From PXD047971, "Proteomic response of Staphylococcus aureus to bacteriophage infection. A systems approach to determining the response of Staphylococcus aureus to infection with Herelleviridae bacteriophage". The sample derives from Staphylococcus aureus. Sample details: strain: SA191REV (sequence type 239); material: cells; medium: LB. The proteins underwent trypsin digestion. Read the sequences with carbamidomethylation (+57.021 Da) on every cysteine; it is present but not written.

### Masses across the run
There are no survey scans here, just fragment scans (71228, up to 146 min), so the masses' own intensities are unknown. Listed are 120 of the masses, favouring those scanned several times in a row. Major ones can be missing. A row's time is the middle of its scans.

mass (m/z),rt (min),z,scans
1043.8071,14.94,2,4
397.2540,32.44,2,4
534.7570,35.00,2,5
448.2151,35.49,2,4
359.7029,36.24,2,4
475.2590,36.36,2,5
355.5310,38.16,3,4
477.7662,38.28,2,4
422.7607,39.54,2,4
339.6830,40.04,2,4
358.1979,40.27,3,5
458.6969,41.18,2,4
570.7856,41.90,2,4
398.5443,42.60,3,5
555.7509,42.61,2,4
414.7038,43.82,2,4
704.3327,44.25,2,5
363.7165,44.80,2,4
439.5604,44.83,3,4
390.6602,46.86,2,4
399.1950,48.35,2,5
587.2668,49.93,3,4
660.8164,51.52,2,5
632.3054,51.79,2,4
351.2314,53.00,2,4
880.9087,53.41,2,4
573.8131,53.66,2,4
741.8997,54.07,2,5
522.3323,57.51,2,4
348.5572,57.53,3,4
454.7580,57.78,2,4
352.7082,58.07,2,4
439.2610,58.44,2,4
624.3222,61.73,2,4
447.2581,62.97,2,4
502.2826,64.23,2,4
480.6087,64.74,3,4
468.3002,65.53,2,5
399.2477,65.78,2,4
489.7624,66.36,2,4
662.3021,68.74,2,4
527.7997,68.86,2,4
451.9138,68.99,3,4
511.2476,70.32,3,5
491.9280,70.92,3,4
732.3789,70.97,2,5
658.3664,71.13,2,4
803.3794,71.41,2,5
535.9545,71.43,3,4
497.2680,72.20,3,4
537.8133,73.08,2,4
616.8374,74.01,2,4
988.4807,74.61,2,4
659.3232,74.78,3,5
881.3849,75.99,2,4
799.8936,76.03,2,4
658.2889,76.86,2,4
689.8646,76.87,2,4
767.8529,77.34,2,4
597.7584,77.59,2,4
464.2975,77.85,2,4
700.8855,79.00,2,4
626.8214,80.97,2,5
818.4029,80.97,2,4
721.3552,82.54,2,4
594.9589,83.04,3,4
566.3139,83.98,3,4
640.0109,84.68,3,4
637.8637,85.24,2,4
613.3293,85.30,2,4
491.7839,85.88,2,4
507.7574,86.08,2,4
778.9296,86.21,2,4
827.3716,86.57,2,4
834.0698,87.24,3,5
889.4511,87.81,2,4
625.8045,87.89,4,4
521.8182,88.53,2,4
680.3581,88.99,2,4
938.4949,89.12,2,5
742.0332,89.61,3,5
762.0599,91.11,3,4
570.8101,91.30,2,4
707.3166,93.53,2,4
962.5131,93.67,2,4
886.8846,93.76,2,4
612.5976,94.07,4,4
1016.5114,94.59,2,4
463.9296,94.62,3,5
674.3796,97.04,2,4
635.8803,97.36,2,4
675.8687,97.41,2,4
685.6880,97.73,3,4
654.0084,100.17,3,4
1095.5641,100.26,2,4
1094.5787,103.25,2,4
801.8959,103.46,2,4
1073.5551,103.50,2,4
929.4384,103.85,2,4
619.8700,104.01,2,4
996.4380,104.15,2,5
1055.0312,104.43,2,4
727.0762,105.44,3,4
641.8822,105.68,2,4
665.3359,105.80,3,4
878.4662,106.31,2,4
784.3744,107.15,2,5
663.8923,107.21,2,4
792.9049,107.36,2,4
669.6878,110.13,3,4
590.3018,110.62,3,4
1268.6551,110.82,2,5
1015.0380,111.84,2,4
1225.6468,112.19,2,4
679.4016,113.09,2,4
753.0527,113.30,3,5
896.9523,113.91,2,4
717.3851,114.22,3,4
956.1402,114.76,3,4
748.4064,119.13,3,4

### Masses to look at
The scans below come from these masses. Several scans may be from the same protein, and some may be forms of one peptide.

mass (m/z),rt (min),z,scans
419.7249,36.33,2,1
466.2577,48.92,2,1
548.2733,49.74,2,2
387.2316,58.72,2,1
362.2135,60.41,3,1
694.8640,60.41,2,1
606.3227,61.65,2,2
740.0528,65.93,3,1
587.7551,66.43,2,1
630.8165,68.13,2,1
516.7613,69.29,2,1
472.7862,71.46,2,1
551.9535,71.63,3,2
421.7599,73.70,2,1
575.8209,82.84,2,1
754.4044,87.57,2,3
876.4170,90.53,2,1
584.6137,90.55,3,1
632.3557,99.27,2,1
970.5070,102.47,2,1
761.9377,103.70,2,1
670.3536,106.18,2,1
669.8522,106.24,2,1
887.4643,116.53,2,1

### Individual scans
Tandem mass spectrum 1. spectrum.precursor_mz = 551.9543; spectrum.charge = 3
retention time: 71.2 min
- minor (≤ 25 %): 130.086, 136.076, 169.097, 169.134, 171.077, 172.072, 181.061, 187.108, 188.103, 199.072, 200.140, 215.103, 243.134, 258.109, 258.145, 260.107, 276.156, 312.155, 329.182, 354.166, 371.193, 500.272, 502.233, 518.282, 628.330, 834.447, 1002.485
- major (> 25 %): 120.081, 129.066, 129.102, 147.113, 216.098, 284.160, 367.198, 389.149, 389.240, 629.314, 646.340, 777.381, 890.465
Annotated peaks: 367.198 (y6++), 834.447 (y7 +T), 354.166 (b6++), 120.081 (imm(F))
Match: GHEVHFITSNIPFR
ID confidence: 60%
Could also be: KQVEELHEALNSEK (confidence 5%)
Protein: N-acetyl-alpha-D-glucosaminyl L-malate synthase (QU38_13715, A0AA40MHN1), if the peptide is right

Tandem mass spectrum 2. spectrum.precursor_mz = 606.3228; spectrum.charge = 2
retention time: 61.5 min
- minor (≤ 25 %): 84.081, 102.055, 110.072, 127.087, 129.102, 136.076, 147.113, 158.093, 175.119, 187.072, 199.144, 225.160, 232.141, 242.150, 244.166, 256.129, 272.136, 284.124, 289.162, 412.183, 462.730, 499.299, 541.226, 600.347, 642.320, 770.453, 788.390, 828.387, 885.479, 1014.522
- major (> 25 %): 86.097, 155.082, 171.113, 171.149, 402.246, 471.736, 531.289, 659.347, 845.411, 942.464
Annotated peaks: 175.119 (y1 +R), 232.141 (y2 +G), 289.162 (y3 +G), 402.246 (y4 +L), 531.289 (y5 +E), 659.347 (y6 +Q), 788.390 (y7 +E), 845.411 (y8 +G), 942.464 (y9 +P), 471.736 (y9++), 171.113 (b2 +IG), 158.093 (y1-NH3), 272.136 (y3-NH3), 642.320 (y6-NH3), 828.387 (y8-NH3), 462.730 (y9-H2O++), 127.087 (int. PG-CO), 155.082 (int. PG), 187.072 (int. GE), 284.124 (int. PGE), 412.183 (int. PGEQ), 541.226 (int. PGEQE), 86.097 (imm(L/I)), 102.055 (imm(E))
Match: IGVPGEQELGGR
ID confidence: 65%
Could also be: LGVPGEQELGGR (confidence 35%)
Protein: Thioredoxin reductase (trxB, P66010)

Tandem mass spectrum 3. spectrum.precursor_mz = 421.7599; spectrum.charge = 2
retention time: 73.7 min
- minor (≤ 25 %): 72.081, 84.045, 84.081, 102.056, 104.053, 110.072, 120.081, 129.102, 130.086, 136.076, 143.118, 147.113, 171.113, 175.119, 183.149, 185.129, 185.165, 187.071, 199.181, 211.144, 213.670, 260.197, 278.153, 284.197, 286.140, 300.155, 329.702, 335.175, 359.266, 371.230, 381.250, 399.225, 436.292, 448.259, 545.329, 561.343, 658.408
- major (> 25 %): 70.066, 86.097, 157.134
Annotated peaks: 147.113 (y1 +K), 278.153 (y2 +M), 335.175 (y3 +G), 448.259 (y4 +L), 561.343 (y5 +L), 329.702 (y6++ +P), 185.129 (b2 +LA), 129.102 (y1-H2O), 130.086 (y1-NH3), 157.134 (a2), 143.118 (int. LG-CO), 171.113 (int. LG), 183.149 (int. PL-CO), 211.144 (int. PL), 284.197 (int. LLG), 381.250 (int. PLLG), 70.066 (imm(P)), 84.081 (imm(K-NH3)), 86.097 (imm(L/I)), 104.053 (imm(M))
Match: LAPLLGMK
ID confidence: 90%
Protein: N-acetylglucosamine-specific PTS transporter subunit IIBC (nagE, A0AAW4Y8Z6)

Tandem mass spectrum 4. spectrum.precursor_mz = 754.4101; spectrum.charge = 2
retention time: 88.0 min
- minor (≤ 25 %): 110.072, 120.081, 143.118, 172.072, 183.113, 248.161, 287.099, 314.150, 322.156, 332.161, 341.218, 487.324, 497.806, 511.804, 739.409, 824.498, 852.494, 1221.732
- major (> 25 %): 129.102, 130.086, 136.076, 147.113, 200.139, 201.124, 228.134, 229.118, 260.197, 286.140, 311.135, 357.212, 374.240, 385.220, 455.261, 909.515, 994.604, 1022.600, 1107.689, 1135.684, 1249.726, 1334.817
Annotated peaks: 147.113 (y1 +K), 248.161 (y2 +T), 229.118 (b2 +DL), 286.140 (b3 +G), 129.102 (y1-H2O), 130.086 (y1-NH3), 201.124 (a2), 136.076 (imm(Y))
Match: DLGITNDVGYIVTK
ID confidence: 35%
Protein: Thioredoxin reductase (trxB, P66010), if the peptide is right

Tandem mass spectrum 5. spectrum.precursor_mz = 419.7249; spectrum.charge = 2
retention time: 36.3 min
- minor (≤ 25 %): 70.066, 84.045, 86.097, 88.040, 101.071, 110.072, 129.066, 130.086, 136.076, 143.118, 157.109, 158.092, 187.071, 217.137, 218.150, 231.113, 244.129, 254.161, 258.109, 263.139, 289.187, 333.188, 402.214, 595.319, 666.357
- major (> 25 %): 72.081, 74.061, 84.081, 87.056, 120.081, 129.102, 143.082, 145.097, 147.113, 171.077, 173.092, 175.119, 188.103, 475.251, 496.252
Annotated peaks: 175.119 (y1 +R), 333.188 (y3 +AS), 496.252 (y4 +Y), 595.319 (y5 +V), 666.357 (y6 +A), 173.092 (b2 +TA), 244.129 (b3 +A), 157.109 (y1-H2O), 158.092 (y1-NH3), 74.061 (a1), 145.097 (a2), 143.082 (int. AA), 263.139 (int. VY), 72.081 (imm(V)), 136.076 (imm(Y))
Match: TAAVYASR
ID confidence: 99%
Protein: Thioredoxin reductase (trxB, P66010)

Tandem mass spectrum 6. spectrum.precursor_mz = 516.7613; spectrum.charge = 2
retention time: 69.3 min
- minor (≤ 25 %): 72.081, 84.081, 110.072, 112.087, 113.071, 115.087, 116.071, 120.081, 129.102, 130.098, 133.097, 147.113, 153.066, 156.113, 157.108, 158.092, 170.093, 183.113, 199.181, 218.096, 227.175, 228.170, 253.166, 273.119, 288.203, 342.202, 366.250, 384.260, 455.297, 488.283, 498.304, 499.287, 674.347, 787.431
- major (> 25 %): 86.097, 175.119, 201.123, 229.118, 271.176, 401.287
Annotated peaks: 175.119 (y1 +R), 488.283 (y4 +IAE), 674.347 (y6 +AD), 787.431 (y7 +L), 157.108 (y1-H2O), 158.092 (y1-NH3), 218.096 (a2), 86.097 (imm(L/I)), 112.087 (imm(R-NH3))
Match: NMLADIAER
ID confidence: 95%
Protein: N-acetyl-alpha-D-glucosaminyl L-malate synthase (QU38_13715, A0AA40MHN1)

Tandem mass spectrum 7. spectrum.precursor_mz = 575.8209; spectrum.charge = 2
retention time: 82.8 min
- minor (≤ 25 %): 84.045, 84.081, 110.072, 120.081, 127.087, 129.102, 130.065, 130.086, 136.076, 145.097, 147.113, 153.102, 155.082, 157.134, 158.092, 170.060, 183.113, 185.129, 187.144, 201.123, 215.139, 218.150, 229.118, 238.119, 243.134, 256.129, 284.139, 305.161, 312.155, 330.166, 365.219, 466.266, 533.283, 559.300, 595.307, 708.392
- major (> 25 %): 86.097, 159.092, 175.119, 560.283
Annotated peaks: 147.113 (y1 +K), 218.150 (y2 +A), 365.219 (y3 +F), 466.266 (y4 +T), 595.307 (y5 +E), 708.392 (y6 +I), 229.118 (b2 +ID), 330.166 (b3 +T), 129.102 (y1-H2O), 130.086 (y1-NH3), 312.155 (b3-H2O), 201.123 (a2), 187.144 (int. TI-CO), 215.139 (int. TI), 243.134 (int. IE), 84.045 (imm(E-H2O)), 84.081 (imm(K-NH3)), 86.097 (imm(L/I)), 120.081 (imm(F))
Match: IDTIIETFAK
ID confidence: 99%
Protein: N-acetyl-alpha-D-glucosaminyl L-malate synthase (QU38_13715, A0AA40MHN1)

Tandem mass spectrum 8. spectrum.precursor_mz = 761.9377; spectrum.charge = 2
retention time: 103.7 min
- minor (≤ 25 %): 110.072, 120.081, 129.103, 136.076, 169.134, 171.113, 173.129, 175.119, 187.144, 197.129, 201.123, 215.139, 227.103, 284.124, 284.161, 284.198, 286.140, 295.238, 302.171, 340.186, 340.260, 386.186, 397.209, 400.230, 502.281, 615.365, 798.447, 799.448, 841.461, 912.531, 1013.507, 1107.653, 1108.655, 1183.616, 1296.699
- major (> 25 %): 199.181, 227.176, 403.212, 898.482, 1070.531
Annotated peaks: 175.119 (y1 +R), 403.212 (y3 +PM), 502.281 (y4 +V), 615.365 (y5 +L), 841.461 (y7 +PE), 898.482 (y8 +G), 1013.507 (y9 +D), 1070.531 (y10 +G), 1183.616 (y11 +L), 1296.699 (y12 +L), 227.176 (b2 +LI), 340.260 (b3 +L), 386.186 (y3-NH3), 199.181 (a2), 169.134 (int. VP-CO), 171.113 (int. LG), 197.129 (int. VP), 227.103 (int. PE), 284.124 (int. GPE), 284.198 (int. LLG), 286.140 (int. LGD), 340.186 (int. PEL), 397.209 (int. GPEL)
Match: LILLGDGPELVPMR
ID confidence: 99%
Protein: N-acetyl-alpha-D-glucosaminyl L-malate synthase (QU38_13715, A0AA40MHN1)
Probable second peptide in the scan: TLSIPVIGVIEPGAR, 2+, precursor 761.45. Ions: 215.139 (b2), 302.171 (b3), 400.230 (y4), 798.447 (y8), 1107.653 (y11)

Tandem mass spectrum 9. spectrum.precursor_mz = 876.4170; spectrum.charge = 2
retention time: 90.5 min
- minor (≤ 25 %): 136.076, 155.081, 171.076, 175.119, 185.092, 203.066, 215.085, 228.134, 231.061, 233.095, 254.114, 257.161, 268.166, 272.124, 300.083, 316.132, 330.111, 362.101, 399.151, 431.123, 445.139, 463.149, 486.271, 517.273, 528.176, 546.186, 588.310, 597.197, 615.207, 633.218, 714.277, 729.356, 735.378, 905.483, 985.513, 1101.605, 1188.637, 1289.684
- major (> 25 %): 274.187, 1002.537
Annotated peaks: 175.119 (y1 +R), 274.187 (y2 +V), 517.273 (y5 +AGD), 588.310 (y6 +A), 735.378 (y7 +F), 905.483 (y9 +GI), 1002.537 (y10 +P), 1101.605 (y11 +V), 1188.637 (y12 +S), 1289.684 (y13 +T), 231.061 (b2 +DD), 362.101 (b3 +M), 463.149 (b4 +T), 257.161 (y2-NH3), 985.513 (y10-NH3), 445.139 (b4-H2O), 546.186 (b5-H2O), 633.218 (b6-H2O), 203.066 (a2), 155.081 (int. PG), 215.085 (int. MT-H2O), 233.095 (int. MT), 268.166 (int. PGI), 272.124 (int. GDV), 486.271 (int. PGIFA)
Match: DDMTTSVPGIFAAGDVR
ID confidence: 99%
Protein: Thioredoxin reductase (trxB, P66010)

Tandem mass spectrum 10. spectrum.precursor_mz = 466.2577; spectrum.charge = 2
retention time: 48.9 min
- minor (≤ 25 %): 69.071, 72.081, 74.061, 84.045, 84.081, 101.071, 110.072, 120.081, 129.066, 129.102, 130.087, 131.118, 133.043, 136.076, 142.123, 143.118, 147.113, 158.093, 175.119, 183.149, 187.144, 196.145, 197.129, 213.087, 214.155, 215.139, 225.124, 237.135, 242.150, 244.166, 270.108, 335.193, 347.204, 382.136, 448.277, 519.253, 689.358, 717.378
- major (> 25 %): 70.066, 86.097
Annotated peaks: 147.113 (y1 +K), 335.193 (y3 +ST), 448.277 (y4 +L), 717.378 (y7 +GPD), 215.139 (b2 +IT), 129.102 (y1-H2O), 130.087 (y1-NH3), 197.129 (b2-H2O), 187.144 (a2), 244.166 (a3), 213.087 (int. PD), 270.108 (int. GPD), 70.066 (imm(P)), 74.061 (imm(T)), 84.081 (imm(K-NH3)), 86.097 (imm(L/I))
Match: ITGPDLSTK
ID confidence: 70%
Protein: Thioredoxin reductase (trxB, P66010), if the peptide is right

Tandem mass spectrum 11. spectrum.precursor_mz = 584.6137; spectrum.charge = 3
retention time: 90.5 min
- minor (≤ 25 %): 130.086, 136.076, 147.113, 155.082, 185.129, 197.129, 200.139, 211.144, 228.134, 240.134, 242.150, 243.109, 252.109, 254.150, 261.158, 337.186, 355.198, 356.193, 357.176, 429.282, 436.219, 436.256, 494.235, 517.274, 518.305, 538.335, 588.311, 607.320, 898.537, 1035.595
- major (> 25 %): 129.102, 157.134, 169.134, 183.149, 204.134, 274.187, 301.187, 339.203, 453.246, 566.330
Same neutral mass as scan 9, in a different charge state and at about the same time. The peaks in common include scan 9's y2, y5 and y6.
Annotated peaks: 274.187 (y2 +VR), 517.274 (y5 +AGD), 588.311 (y6 +A), 453.246 (y9++ +GIF)
Match: DDMTTSVPGIFAAGDVR
ID confidence: 90%
Protein: Thioredoxin reductase (trxB, P66010)

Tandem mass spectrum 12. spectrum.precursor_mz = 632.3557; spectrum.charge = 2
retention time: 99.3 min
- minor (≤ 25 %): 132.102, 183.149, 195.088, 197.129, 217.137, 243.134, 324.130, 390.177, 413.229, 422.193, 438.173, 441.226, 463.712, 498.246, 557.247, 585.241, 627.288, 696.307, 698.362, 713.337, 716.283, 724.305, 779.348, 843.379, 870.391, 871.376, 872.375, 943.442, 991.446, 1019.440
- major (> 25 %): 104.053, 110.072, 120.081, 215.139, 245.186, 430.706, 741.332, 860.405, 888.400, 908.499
Annotated peaks: 698.362 (y5), 908.499 (y7 +PI), 243.134 (b2 +EI), 215.139 (a2), 120.081 (imm(F))
Match: EIIPIYNFVR
ID confidence: 90%
Protein: N-acetyl-alpha-D-glucosaminyl L-malate synthase (QU38_13715, A0AA40MHN1)

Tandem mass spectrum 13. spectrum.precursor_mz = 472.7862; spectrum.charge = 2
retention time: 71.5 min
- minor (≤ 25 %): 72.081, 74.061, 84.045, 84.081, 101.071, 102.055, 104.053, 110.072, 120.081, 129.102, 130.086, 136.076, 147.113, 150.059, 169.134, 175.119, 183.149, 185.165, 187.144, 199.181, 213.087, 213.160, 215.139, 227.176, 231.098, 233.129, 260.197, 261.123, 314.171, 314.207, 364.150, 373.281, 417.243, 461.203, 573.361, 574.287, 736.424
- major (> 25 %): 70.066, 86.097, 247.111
Annotated peaks: 147.113 (y1 +K), 260.197 (y2 +L), 373.281 (y3 +L), 129.102 (y1-H2O), 130.086 (y1-NH3), 102.055 (a1), 231.098 (a2), 314.207 (int. TIV), 72.081 (imm(V)), 74.061 (imm(T)), 84.045 (imm(E-H2O)), 84.081 (imm(K-NH3)), 86.097 (imm(L/I))
Match: EETIVLLK
ID confidence: 45%
Protein: Uncharacterized protein (BN1321_260307, A0A0U1MMK8), if the peptide is right

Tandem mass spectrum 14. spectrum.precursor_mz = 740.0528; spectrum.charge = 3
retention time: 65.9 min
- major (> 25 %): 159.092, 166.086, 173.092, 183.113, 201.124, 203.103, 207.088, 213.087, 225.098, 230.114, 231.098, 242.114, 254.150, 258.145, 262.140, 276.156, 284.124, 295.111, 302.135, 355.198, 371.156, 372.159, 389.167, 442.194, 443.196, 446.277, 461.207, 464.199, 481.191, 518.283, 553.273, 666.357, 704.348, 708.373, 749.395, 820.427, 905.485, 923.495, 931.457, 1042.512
Annotated peaks: 276.156 (y2 +EK), 518.283 (y4 +EI), 704.348 (y6 +AD), 225.098 (b2 +HS), 553.273 (b5 +TQV), 666.357 (b6 +I), 923.495 (b9 +VGT), 708.373 (b13++), 258.145 (y2-H2O), 1042.512 (y9-NH3), 207.088 (b2-H2O), 905.485 (b9-H2O), 749.395 (b14-NH3++)
Match: HSTQVIVGTHVQQVADEIEK
ID confidence: 90%
Protein: N-acetylglucosamine-specific PTS transporter subunit IIBC (nagE, A0AAW4Y8Z6)

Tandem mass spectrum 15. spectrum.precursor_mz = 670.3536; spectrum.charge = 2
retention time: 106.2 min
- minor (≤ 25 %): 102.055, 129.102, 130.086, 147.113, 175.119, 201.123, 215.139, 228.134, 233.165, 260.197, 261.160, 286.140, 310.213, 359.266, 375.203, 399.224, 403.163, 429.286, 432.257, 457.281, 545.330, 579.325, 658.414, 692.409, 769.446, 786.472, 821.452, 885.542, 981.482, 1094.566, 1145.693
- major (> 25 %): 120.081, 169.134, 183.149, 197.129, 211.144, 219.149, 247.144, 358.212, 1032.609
Annotated peaks: 147.113 (y1 +K), 129.102 (y1-H2O), 130.086 (y1-NH3), 403.163 (b4-H2O), 102.055 (a1), 120.081 (imm(F))
Match: ESFGLTLLEAMK at M+1
ID confidence: 50%
Could also be: MKWSNIFEKR at M+1 (confidence 20%)
Protein: N-acetyl-alpha-D-glucosaminyl L-malate synthase (QU38_13715, A0AA40MHN1), if the peptide is right

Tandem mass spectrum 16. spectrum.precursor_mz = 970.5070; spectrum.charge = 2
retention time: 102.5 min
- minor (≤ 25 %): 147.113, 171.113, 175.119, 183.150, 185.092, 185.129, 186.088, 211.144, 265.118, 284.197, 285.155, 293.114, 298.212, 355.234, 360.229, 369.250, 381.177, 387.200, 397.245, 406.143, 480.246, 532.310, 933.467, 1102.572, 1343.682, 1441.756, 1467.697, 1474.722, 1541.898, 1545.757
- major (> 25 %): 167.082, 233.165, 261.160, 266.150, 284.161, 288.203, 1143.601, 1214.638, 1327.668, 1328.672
Annotated peaks: 147.113 (y1 +K), 1467.697 (y15), 261.160 (b2 +LF), 360.229 (b3 +V), 233.165 (a2)
Match: LFVIGGGDSAVEEGTFLTK
ID confidence: 60%
Protein: Thioredoxin reductase (trxB, P66010), if the peptide is right

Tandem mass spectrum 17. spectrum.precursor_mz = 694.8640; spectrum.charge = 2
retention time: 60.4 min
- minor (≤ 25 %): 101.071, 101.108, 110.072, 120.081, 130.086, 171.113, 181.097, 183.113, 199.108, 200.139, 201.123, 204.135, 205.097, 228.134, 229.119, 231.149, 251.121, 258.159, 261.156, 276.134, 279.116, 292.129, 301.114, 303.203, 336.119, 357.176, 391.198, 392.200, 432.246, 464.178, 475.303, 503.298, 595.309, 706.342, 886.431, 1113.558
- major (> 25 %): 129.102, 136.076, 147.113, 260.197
Annotated peaks: 147.113 (y1 +K), 260.197 (y2 +I), 432.246 (y4 +GD), 595.309 (y5 +Y), 886.431 (y7 +YQ), 1113.558 (y10 +GAV), 503.298 (b5), 129.102 (y1-H2O), 130.086 (y1-NH3), 706.342 (y6-NH3), 258.159 (b2-H2O), 101.108 (a1), 475.303 (a5), 228.134 (int. GAV), 276.134 (int. FGA), 336.119 (int. YGD), 391.198 (int. VYQ), 464.178 (int. QYGD), 101.071 (imm(Q)), 120.081 (imm(F)), 136.076 (imm(Y))
Match: KFGAVYQYGDIK
ID confidence: 99%
Protein: Thioredoxin reductase (trxB, P66010)

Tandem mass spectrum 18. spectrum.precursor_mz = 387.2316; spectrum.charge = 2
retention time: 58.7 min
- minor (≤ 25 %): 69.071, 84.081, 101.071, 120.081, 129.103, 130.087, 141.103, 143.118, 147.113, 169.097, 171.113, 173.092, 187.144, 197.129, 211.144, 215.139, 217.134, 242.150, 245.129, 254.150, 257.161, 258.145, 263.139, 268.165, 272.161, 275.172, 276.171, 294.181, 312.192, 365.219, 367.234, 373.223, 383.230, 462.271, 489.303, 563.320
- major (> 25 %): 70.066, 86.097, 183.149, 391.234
Annotated peaks: 147.113 (y1 +K), 294.181 (y2 +F), 391.234 (y3 +P), 462.271 (y4 +A), 563.320 (y5 +T), 211.144 (b2 +PL), 312.192 (b3 +T), 383.230 (b4 +A), 129.103 (y1-H2O), 130.087 (y1-NH3), 276.171 (y2-H2O), 373.223 (y3-H2O), 365.219 (b4-H2O), 183.149 (a2), 141.103 (int. AP-CO), 169.097 (int. AP), 173.092 (int. TA), 187.144 (int. LT-CO), 197.129 (int. LT-H2O), 215.139 (int. LT), 217.134 (int. PF-CO), 245.129 (int. PF), 70.066 (imm(P)), 84.081 (imm(K-NH3)), 86.097 (imm(L/I)), 120.081 (imm(F))
Match: PLTAPFK
ID confidence: 98%
Protein: Thioredoxin reductase (trxB, P66010)

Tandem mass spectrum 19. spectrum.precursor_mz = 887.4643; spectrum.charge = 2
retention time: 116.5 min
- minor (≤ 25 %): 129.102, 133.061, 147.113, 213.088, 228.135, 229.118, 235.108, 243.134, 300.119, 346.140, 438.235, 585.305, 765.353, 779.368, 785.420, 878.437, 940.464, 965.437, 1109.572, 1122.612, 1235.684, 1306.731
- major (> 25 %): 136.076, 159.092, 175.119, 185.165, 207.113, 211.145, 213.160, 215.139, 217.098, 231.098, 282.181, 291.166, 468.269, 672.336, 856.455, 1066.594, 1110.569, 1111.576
Annotated peaks: 147.113 (y1 +K), 291.166 (y3 +SG), 438.235 (y4 +F), 585.305 (y5 +F), 672.336 (y6 +S), 785.420 (y7 +L), 856.455 (y8 +A), 1066.594 (y10 +PL), 235.108 (b2 +FS), 129.102 (y1-H2O), 217.098 (b2-H2O), 346.140 (b3-H2O), 207.113 (a2), 282.181 (int. PLA)
Match: FSETELPLALSFFSGK at M+1
ID confidence: 99%
Protein: N-acetylglucosamine-specific PTS transporter subunit IIBC (nagE, A0AAW4Y8Z6)

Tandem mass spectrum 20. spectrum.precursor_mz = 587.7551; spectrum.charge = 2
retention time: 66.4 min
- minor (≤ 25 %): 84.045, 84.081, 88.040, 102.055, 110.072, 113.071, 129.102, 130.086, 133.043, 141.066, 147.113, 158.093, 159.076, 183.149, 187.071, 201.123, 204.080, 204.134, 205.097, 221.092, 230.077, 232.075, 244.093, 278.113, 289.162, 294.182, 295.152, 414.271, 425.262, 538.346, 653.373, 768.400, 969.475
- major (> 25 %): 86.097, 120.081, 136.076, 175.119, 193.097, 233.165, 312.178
Annotated peaks: 147.113 (y1 +K), 294.182 (y2 +F), 232.075 (b2 +CA), 129.102 (y1-H2O), 130.086 (y1-NH3), 133.043 (a1), 204.080 (a2), 244.093 (int. DGA), 84.081 (imm(K-NH3)), 88.040 (imm(D)), 120.081 (imm(F))
Match: CAVCDGAFFK
ID confidence: 50%
Protein: Thioredoxin reductase (trxB, P66010), if the peptide is right

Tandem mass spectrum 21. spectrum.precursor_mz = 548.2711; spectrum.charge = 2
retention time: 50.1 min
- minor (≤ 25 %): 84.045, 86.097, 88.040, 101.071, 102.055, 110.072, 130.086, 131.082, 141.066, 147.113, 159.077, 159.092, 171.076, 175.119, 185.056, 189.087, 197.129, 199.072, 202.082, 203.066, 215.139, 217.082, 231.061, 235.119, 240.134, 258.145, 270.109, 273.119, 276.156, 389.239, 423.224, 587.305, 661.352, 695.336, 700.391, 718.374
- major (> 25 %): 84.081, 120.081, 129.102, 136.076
Annotated peaks: 147.113 (y1 +K), 276.156 (y2 +E), 423.224 (y3 +F), 695.336 (y6 +NSA), 159.077 (b2 +AS), 129.102 (y1-H2O), 130.086 (y1-NH3), 258.145 (y2-H2O), 141.066 (b2-H2O), 270.109 (b3-H2O), 131.082 (a2), 189.087 (int. SE-CO), 199.072 (int. SE-H2O), 202.082 (int. NS), 217.082 (int. SE), 273.119 (int. NSA), 84.045 (imm(E-H2O)), 84.081 (imm(K-NH3)), 86.097 (imm(L/I)), 102.055 (imm(E)), 120.081 (imm(F))
Match: ASEINSAFEK
ID confidence: 99%
Protein: N-acetylglucosamine-specific PTS transporter subunit IIBC (nagE, A0AAW4Y8Z6)

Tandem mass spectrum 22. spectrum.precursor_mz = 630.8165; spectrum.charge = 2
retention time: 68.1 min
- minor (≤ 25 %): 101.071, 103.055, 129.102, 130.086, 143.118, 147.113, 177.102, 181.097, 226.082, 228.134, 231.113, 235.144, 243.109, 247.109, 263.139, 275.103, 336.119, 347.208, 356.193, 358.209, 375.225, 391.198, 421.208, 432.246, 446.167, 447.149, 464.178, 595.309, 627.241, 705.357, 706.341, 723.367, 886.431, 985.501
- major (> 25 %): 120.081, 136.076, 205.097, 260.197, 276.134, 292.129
Compared with scan 17, this peptide measures about 128.10 Da lighter. The peaks in common include scan 17's y1, y2, y4, y5 and y7.
Annotated peaks: 147.113 (y1 +K), 260.197 (y2 +I), 375.225 (y3 +D), 432.246 (y4 +G), 595.309 (y5 +Y), 723.367 (y6 +Q), 886.431 (y7 +Y), 985.501 (y8 +V), 205.097 (b2 +FG), 276.134 (b3 +A), 129.102 (y1-H2O), 130.086 (y1-NH3), 705.357 (y6-H2O), 706.341 (y6-NH3), 177.102 (a2), 228.134 (int. GAV), 235.144 (int. VY-CO), 263.139 (int. VY), 292.129 (int. YQ), 336.119 (int. YGD), 391.198 (int. VYQ), 464.178 (int. QYGD), 101.071 (imm(Q)), 120.081 (imm(F)), 136.076 (imm(Y))
Match: FGAVYQYGDIK
ID confidence: 99%
Protein: Thioredoxin reductase (trxB, P66010)

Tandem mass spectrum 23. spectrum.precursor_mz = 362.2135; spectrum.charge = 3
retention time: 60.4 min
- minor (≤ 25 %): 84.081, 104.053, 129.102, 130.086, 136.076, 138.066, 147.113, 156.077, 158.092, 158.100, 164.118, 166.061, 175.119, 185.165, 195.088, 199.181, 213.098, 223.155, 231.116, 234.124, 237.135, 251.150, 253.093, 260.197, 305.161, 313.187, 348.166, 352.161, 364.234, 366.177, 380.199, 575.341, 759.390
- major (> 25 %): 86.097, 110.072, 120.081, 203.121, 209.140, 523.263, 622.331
Annotated peaks: 175.119 (y1 +R), 523.263 (y4 +SNF), 622.331 (y5 +V), 759.390 (y6 +H), 380.199 (y6++), 158.092 (y1-NH3), 305.161 (y2-NH3), 185.165 (a2), 209.140 (int. HV-CO), 223.155 (int. IH-CO), 237.135 (int. HV), 251.150 (int. IH), 364.234 (int. LIH), 86.097 (imm(L/I)), 110.072 (imm(H)), 120.081 (imm(F))
Match: VLIHVSNFR
ID confidence: 99%
Protein: N-acetyl-alpha-D-glucosaminyl L-malate synthase (QU38_13715, A0AA40MHN1)

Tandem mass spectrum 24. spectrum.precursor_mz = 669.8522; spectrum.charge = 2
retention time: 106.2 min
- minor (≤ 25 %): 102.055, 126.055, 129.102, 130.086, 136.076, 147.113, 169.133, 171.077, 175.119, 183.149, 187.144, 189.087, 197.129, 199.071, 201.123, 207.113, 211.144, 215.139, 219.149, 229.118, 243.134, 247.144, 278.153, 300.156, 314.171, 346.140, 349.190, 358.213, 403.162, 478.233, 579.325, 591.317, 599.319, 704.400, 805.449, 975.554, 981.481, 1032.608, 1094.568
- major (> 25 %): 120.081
Annotated peaks: 147.113 (y1 +K), 278.153 (y2 +M), 349.190 (y3 +A), 478.233 (y4 +E), 591.317 (y5 +L), 704.400 (y6 +L), 805.449 (y7 +T), 975.554 (y9 +GL), 129.102 (y1-H2O), 130.086 (y1-NH3), 199.071 (b2-H2O), 346.140 (b3-H2O), 403.162 (b4-H2O), 102.055 (a1), 189.087 (a2), 187.144 (int. LT-CO), 197.129 (int. LT-H2O), 215.139 (int. LT), 243.134 (int. LE), 314.171 (int. LEA), 120.081 (imm(F))
Match: ESFGLTLLEAMK
ID confidence: 99%
Protein: N-acetyl-alpha-D-glucosaminyl L-malate synthase (QU38_13715, A0AA40MHN1)

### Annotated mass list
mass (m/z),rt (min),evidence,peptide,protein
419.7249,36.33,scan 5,TAAVYASR,trxB
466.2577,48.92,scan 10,ITGPDLSTK (uncertain),"trxB, if the peptide is right"
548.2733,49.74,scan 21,ASEINSAFEK,nagE
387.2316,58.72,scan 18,PLTAPFK,trxB
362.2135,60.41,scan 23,VLIHVSNFR,N-acetyl-alpha-D-glucosaminyl L-malate synthase (A0AA40MHN1)
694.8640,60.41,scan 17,KFGAVYQYGDIK,trxB
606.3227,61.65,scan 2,IGVPGEQELGGR (I or L uncertain),trxB
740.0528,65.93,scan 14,HSTQVIVGTHVQQVADEIEK,nagE
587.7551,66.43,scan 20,CAVCDGAFFK (uncertain),"trxB, if the peptide is right"
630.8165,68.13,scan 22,FGAVYQYGDIK,trxB
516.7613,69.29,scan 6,NMLADIAER,N-acetyl-alpha-D-glucosaminyl L-malate synthase (A0AA40MHN1)
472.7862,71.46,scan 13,EETIVLLK (only a guess),"Uncharacterized protein (A0A0U1MMK8), if the peptide is right"
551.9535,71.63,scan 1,GHEVHFITSNIPFR (uncertain),"N-acetyl-alpha-D-glucosaminyl L-malate synthase (A0AA40MHN1), if the peptide is right"
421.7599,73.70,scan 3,LAPLLGMK,nagE
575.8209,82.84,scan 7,IDTIIETFAK,N-acetyl-alpha-D-glucosaminyl L-malate synthase (A0AA40MHN1)
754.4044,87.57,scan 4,DLGITNDVGYIVTK (only a guess),"trxB, if the peptide is right"
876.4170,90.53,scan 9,DDMTTSVPGIFAAGDVR,trxB
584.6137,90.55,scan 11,DDMTTSVPGIFAAGDVR,trxB
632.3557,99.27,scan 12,EIIPIYNFVR,N-acetyl-alpha-D-glucosaminyl L-malate synthase (A0AA40MHN1)
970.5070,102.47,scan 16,LFVIGGGDSAVEEGTFLTK (uncertain),"trxB, if the peptide is right"
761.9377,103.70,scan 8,LILLGDGPELVPMR,N-acetyl-alpha-D-glucosaminyl L-malate synthase (A0AA40MHN1)
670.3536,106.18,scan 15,ESFGLTLLEAMK at M+1 (only a guess),"N-acetyl-alpha-D-glucosaminyl L-malate synthase (A0AA40MHN1), if the peptide is right"
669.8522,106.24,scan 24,ESFGLTLLEAMK,N-acetyl-alpha-D-glucosaminyl L-malate synthase (A0AA40MHN1)
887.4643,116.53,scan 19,FSETELPLALSFFSGK at M+1,nagE

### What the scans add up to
- Scans 2, 5, 9, 11, 17, 18 and 22: 6 peptides of Thioredoxin reductase (trxB, P66010). These scans cover residues 19-26, 73-84, 118-129, 242-248 and 263-279 of its 311 residues. Scans 4, 10, 16 and 20 may belong here too.
- Scans 3, 14, 19 and 21: 4 peptides of N-acetylglucosamine-specific PTS transporter subunit IIBC (nagE, A0AAW4Y8Z6). These scans cover residues 96-113, 136-151 and 467-486 of its 488 residues.
- Scans 6, 7, 8, 12, 23 and 24: 6 peptides of N-acetyl-alpha-D-glucosaminyl L-malate synthase (QU38_13715, A0AA40MHN1). These scans cover residues 165-174, 198-206, 211-220, 229-242, 280-291 and 345-353 of its 380 residues. Scans 1 and 15 may belong here too.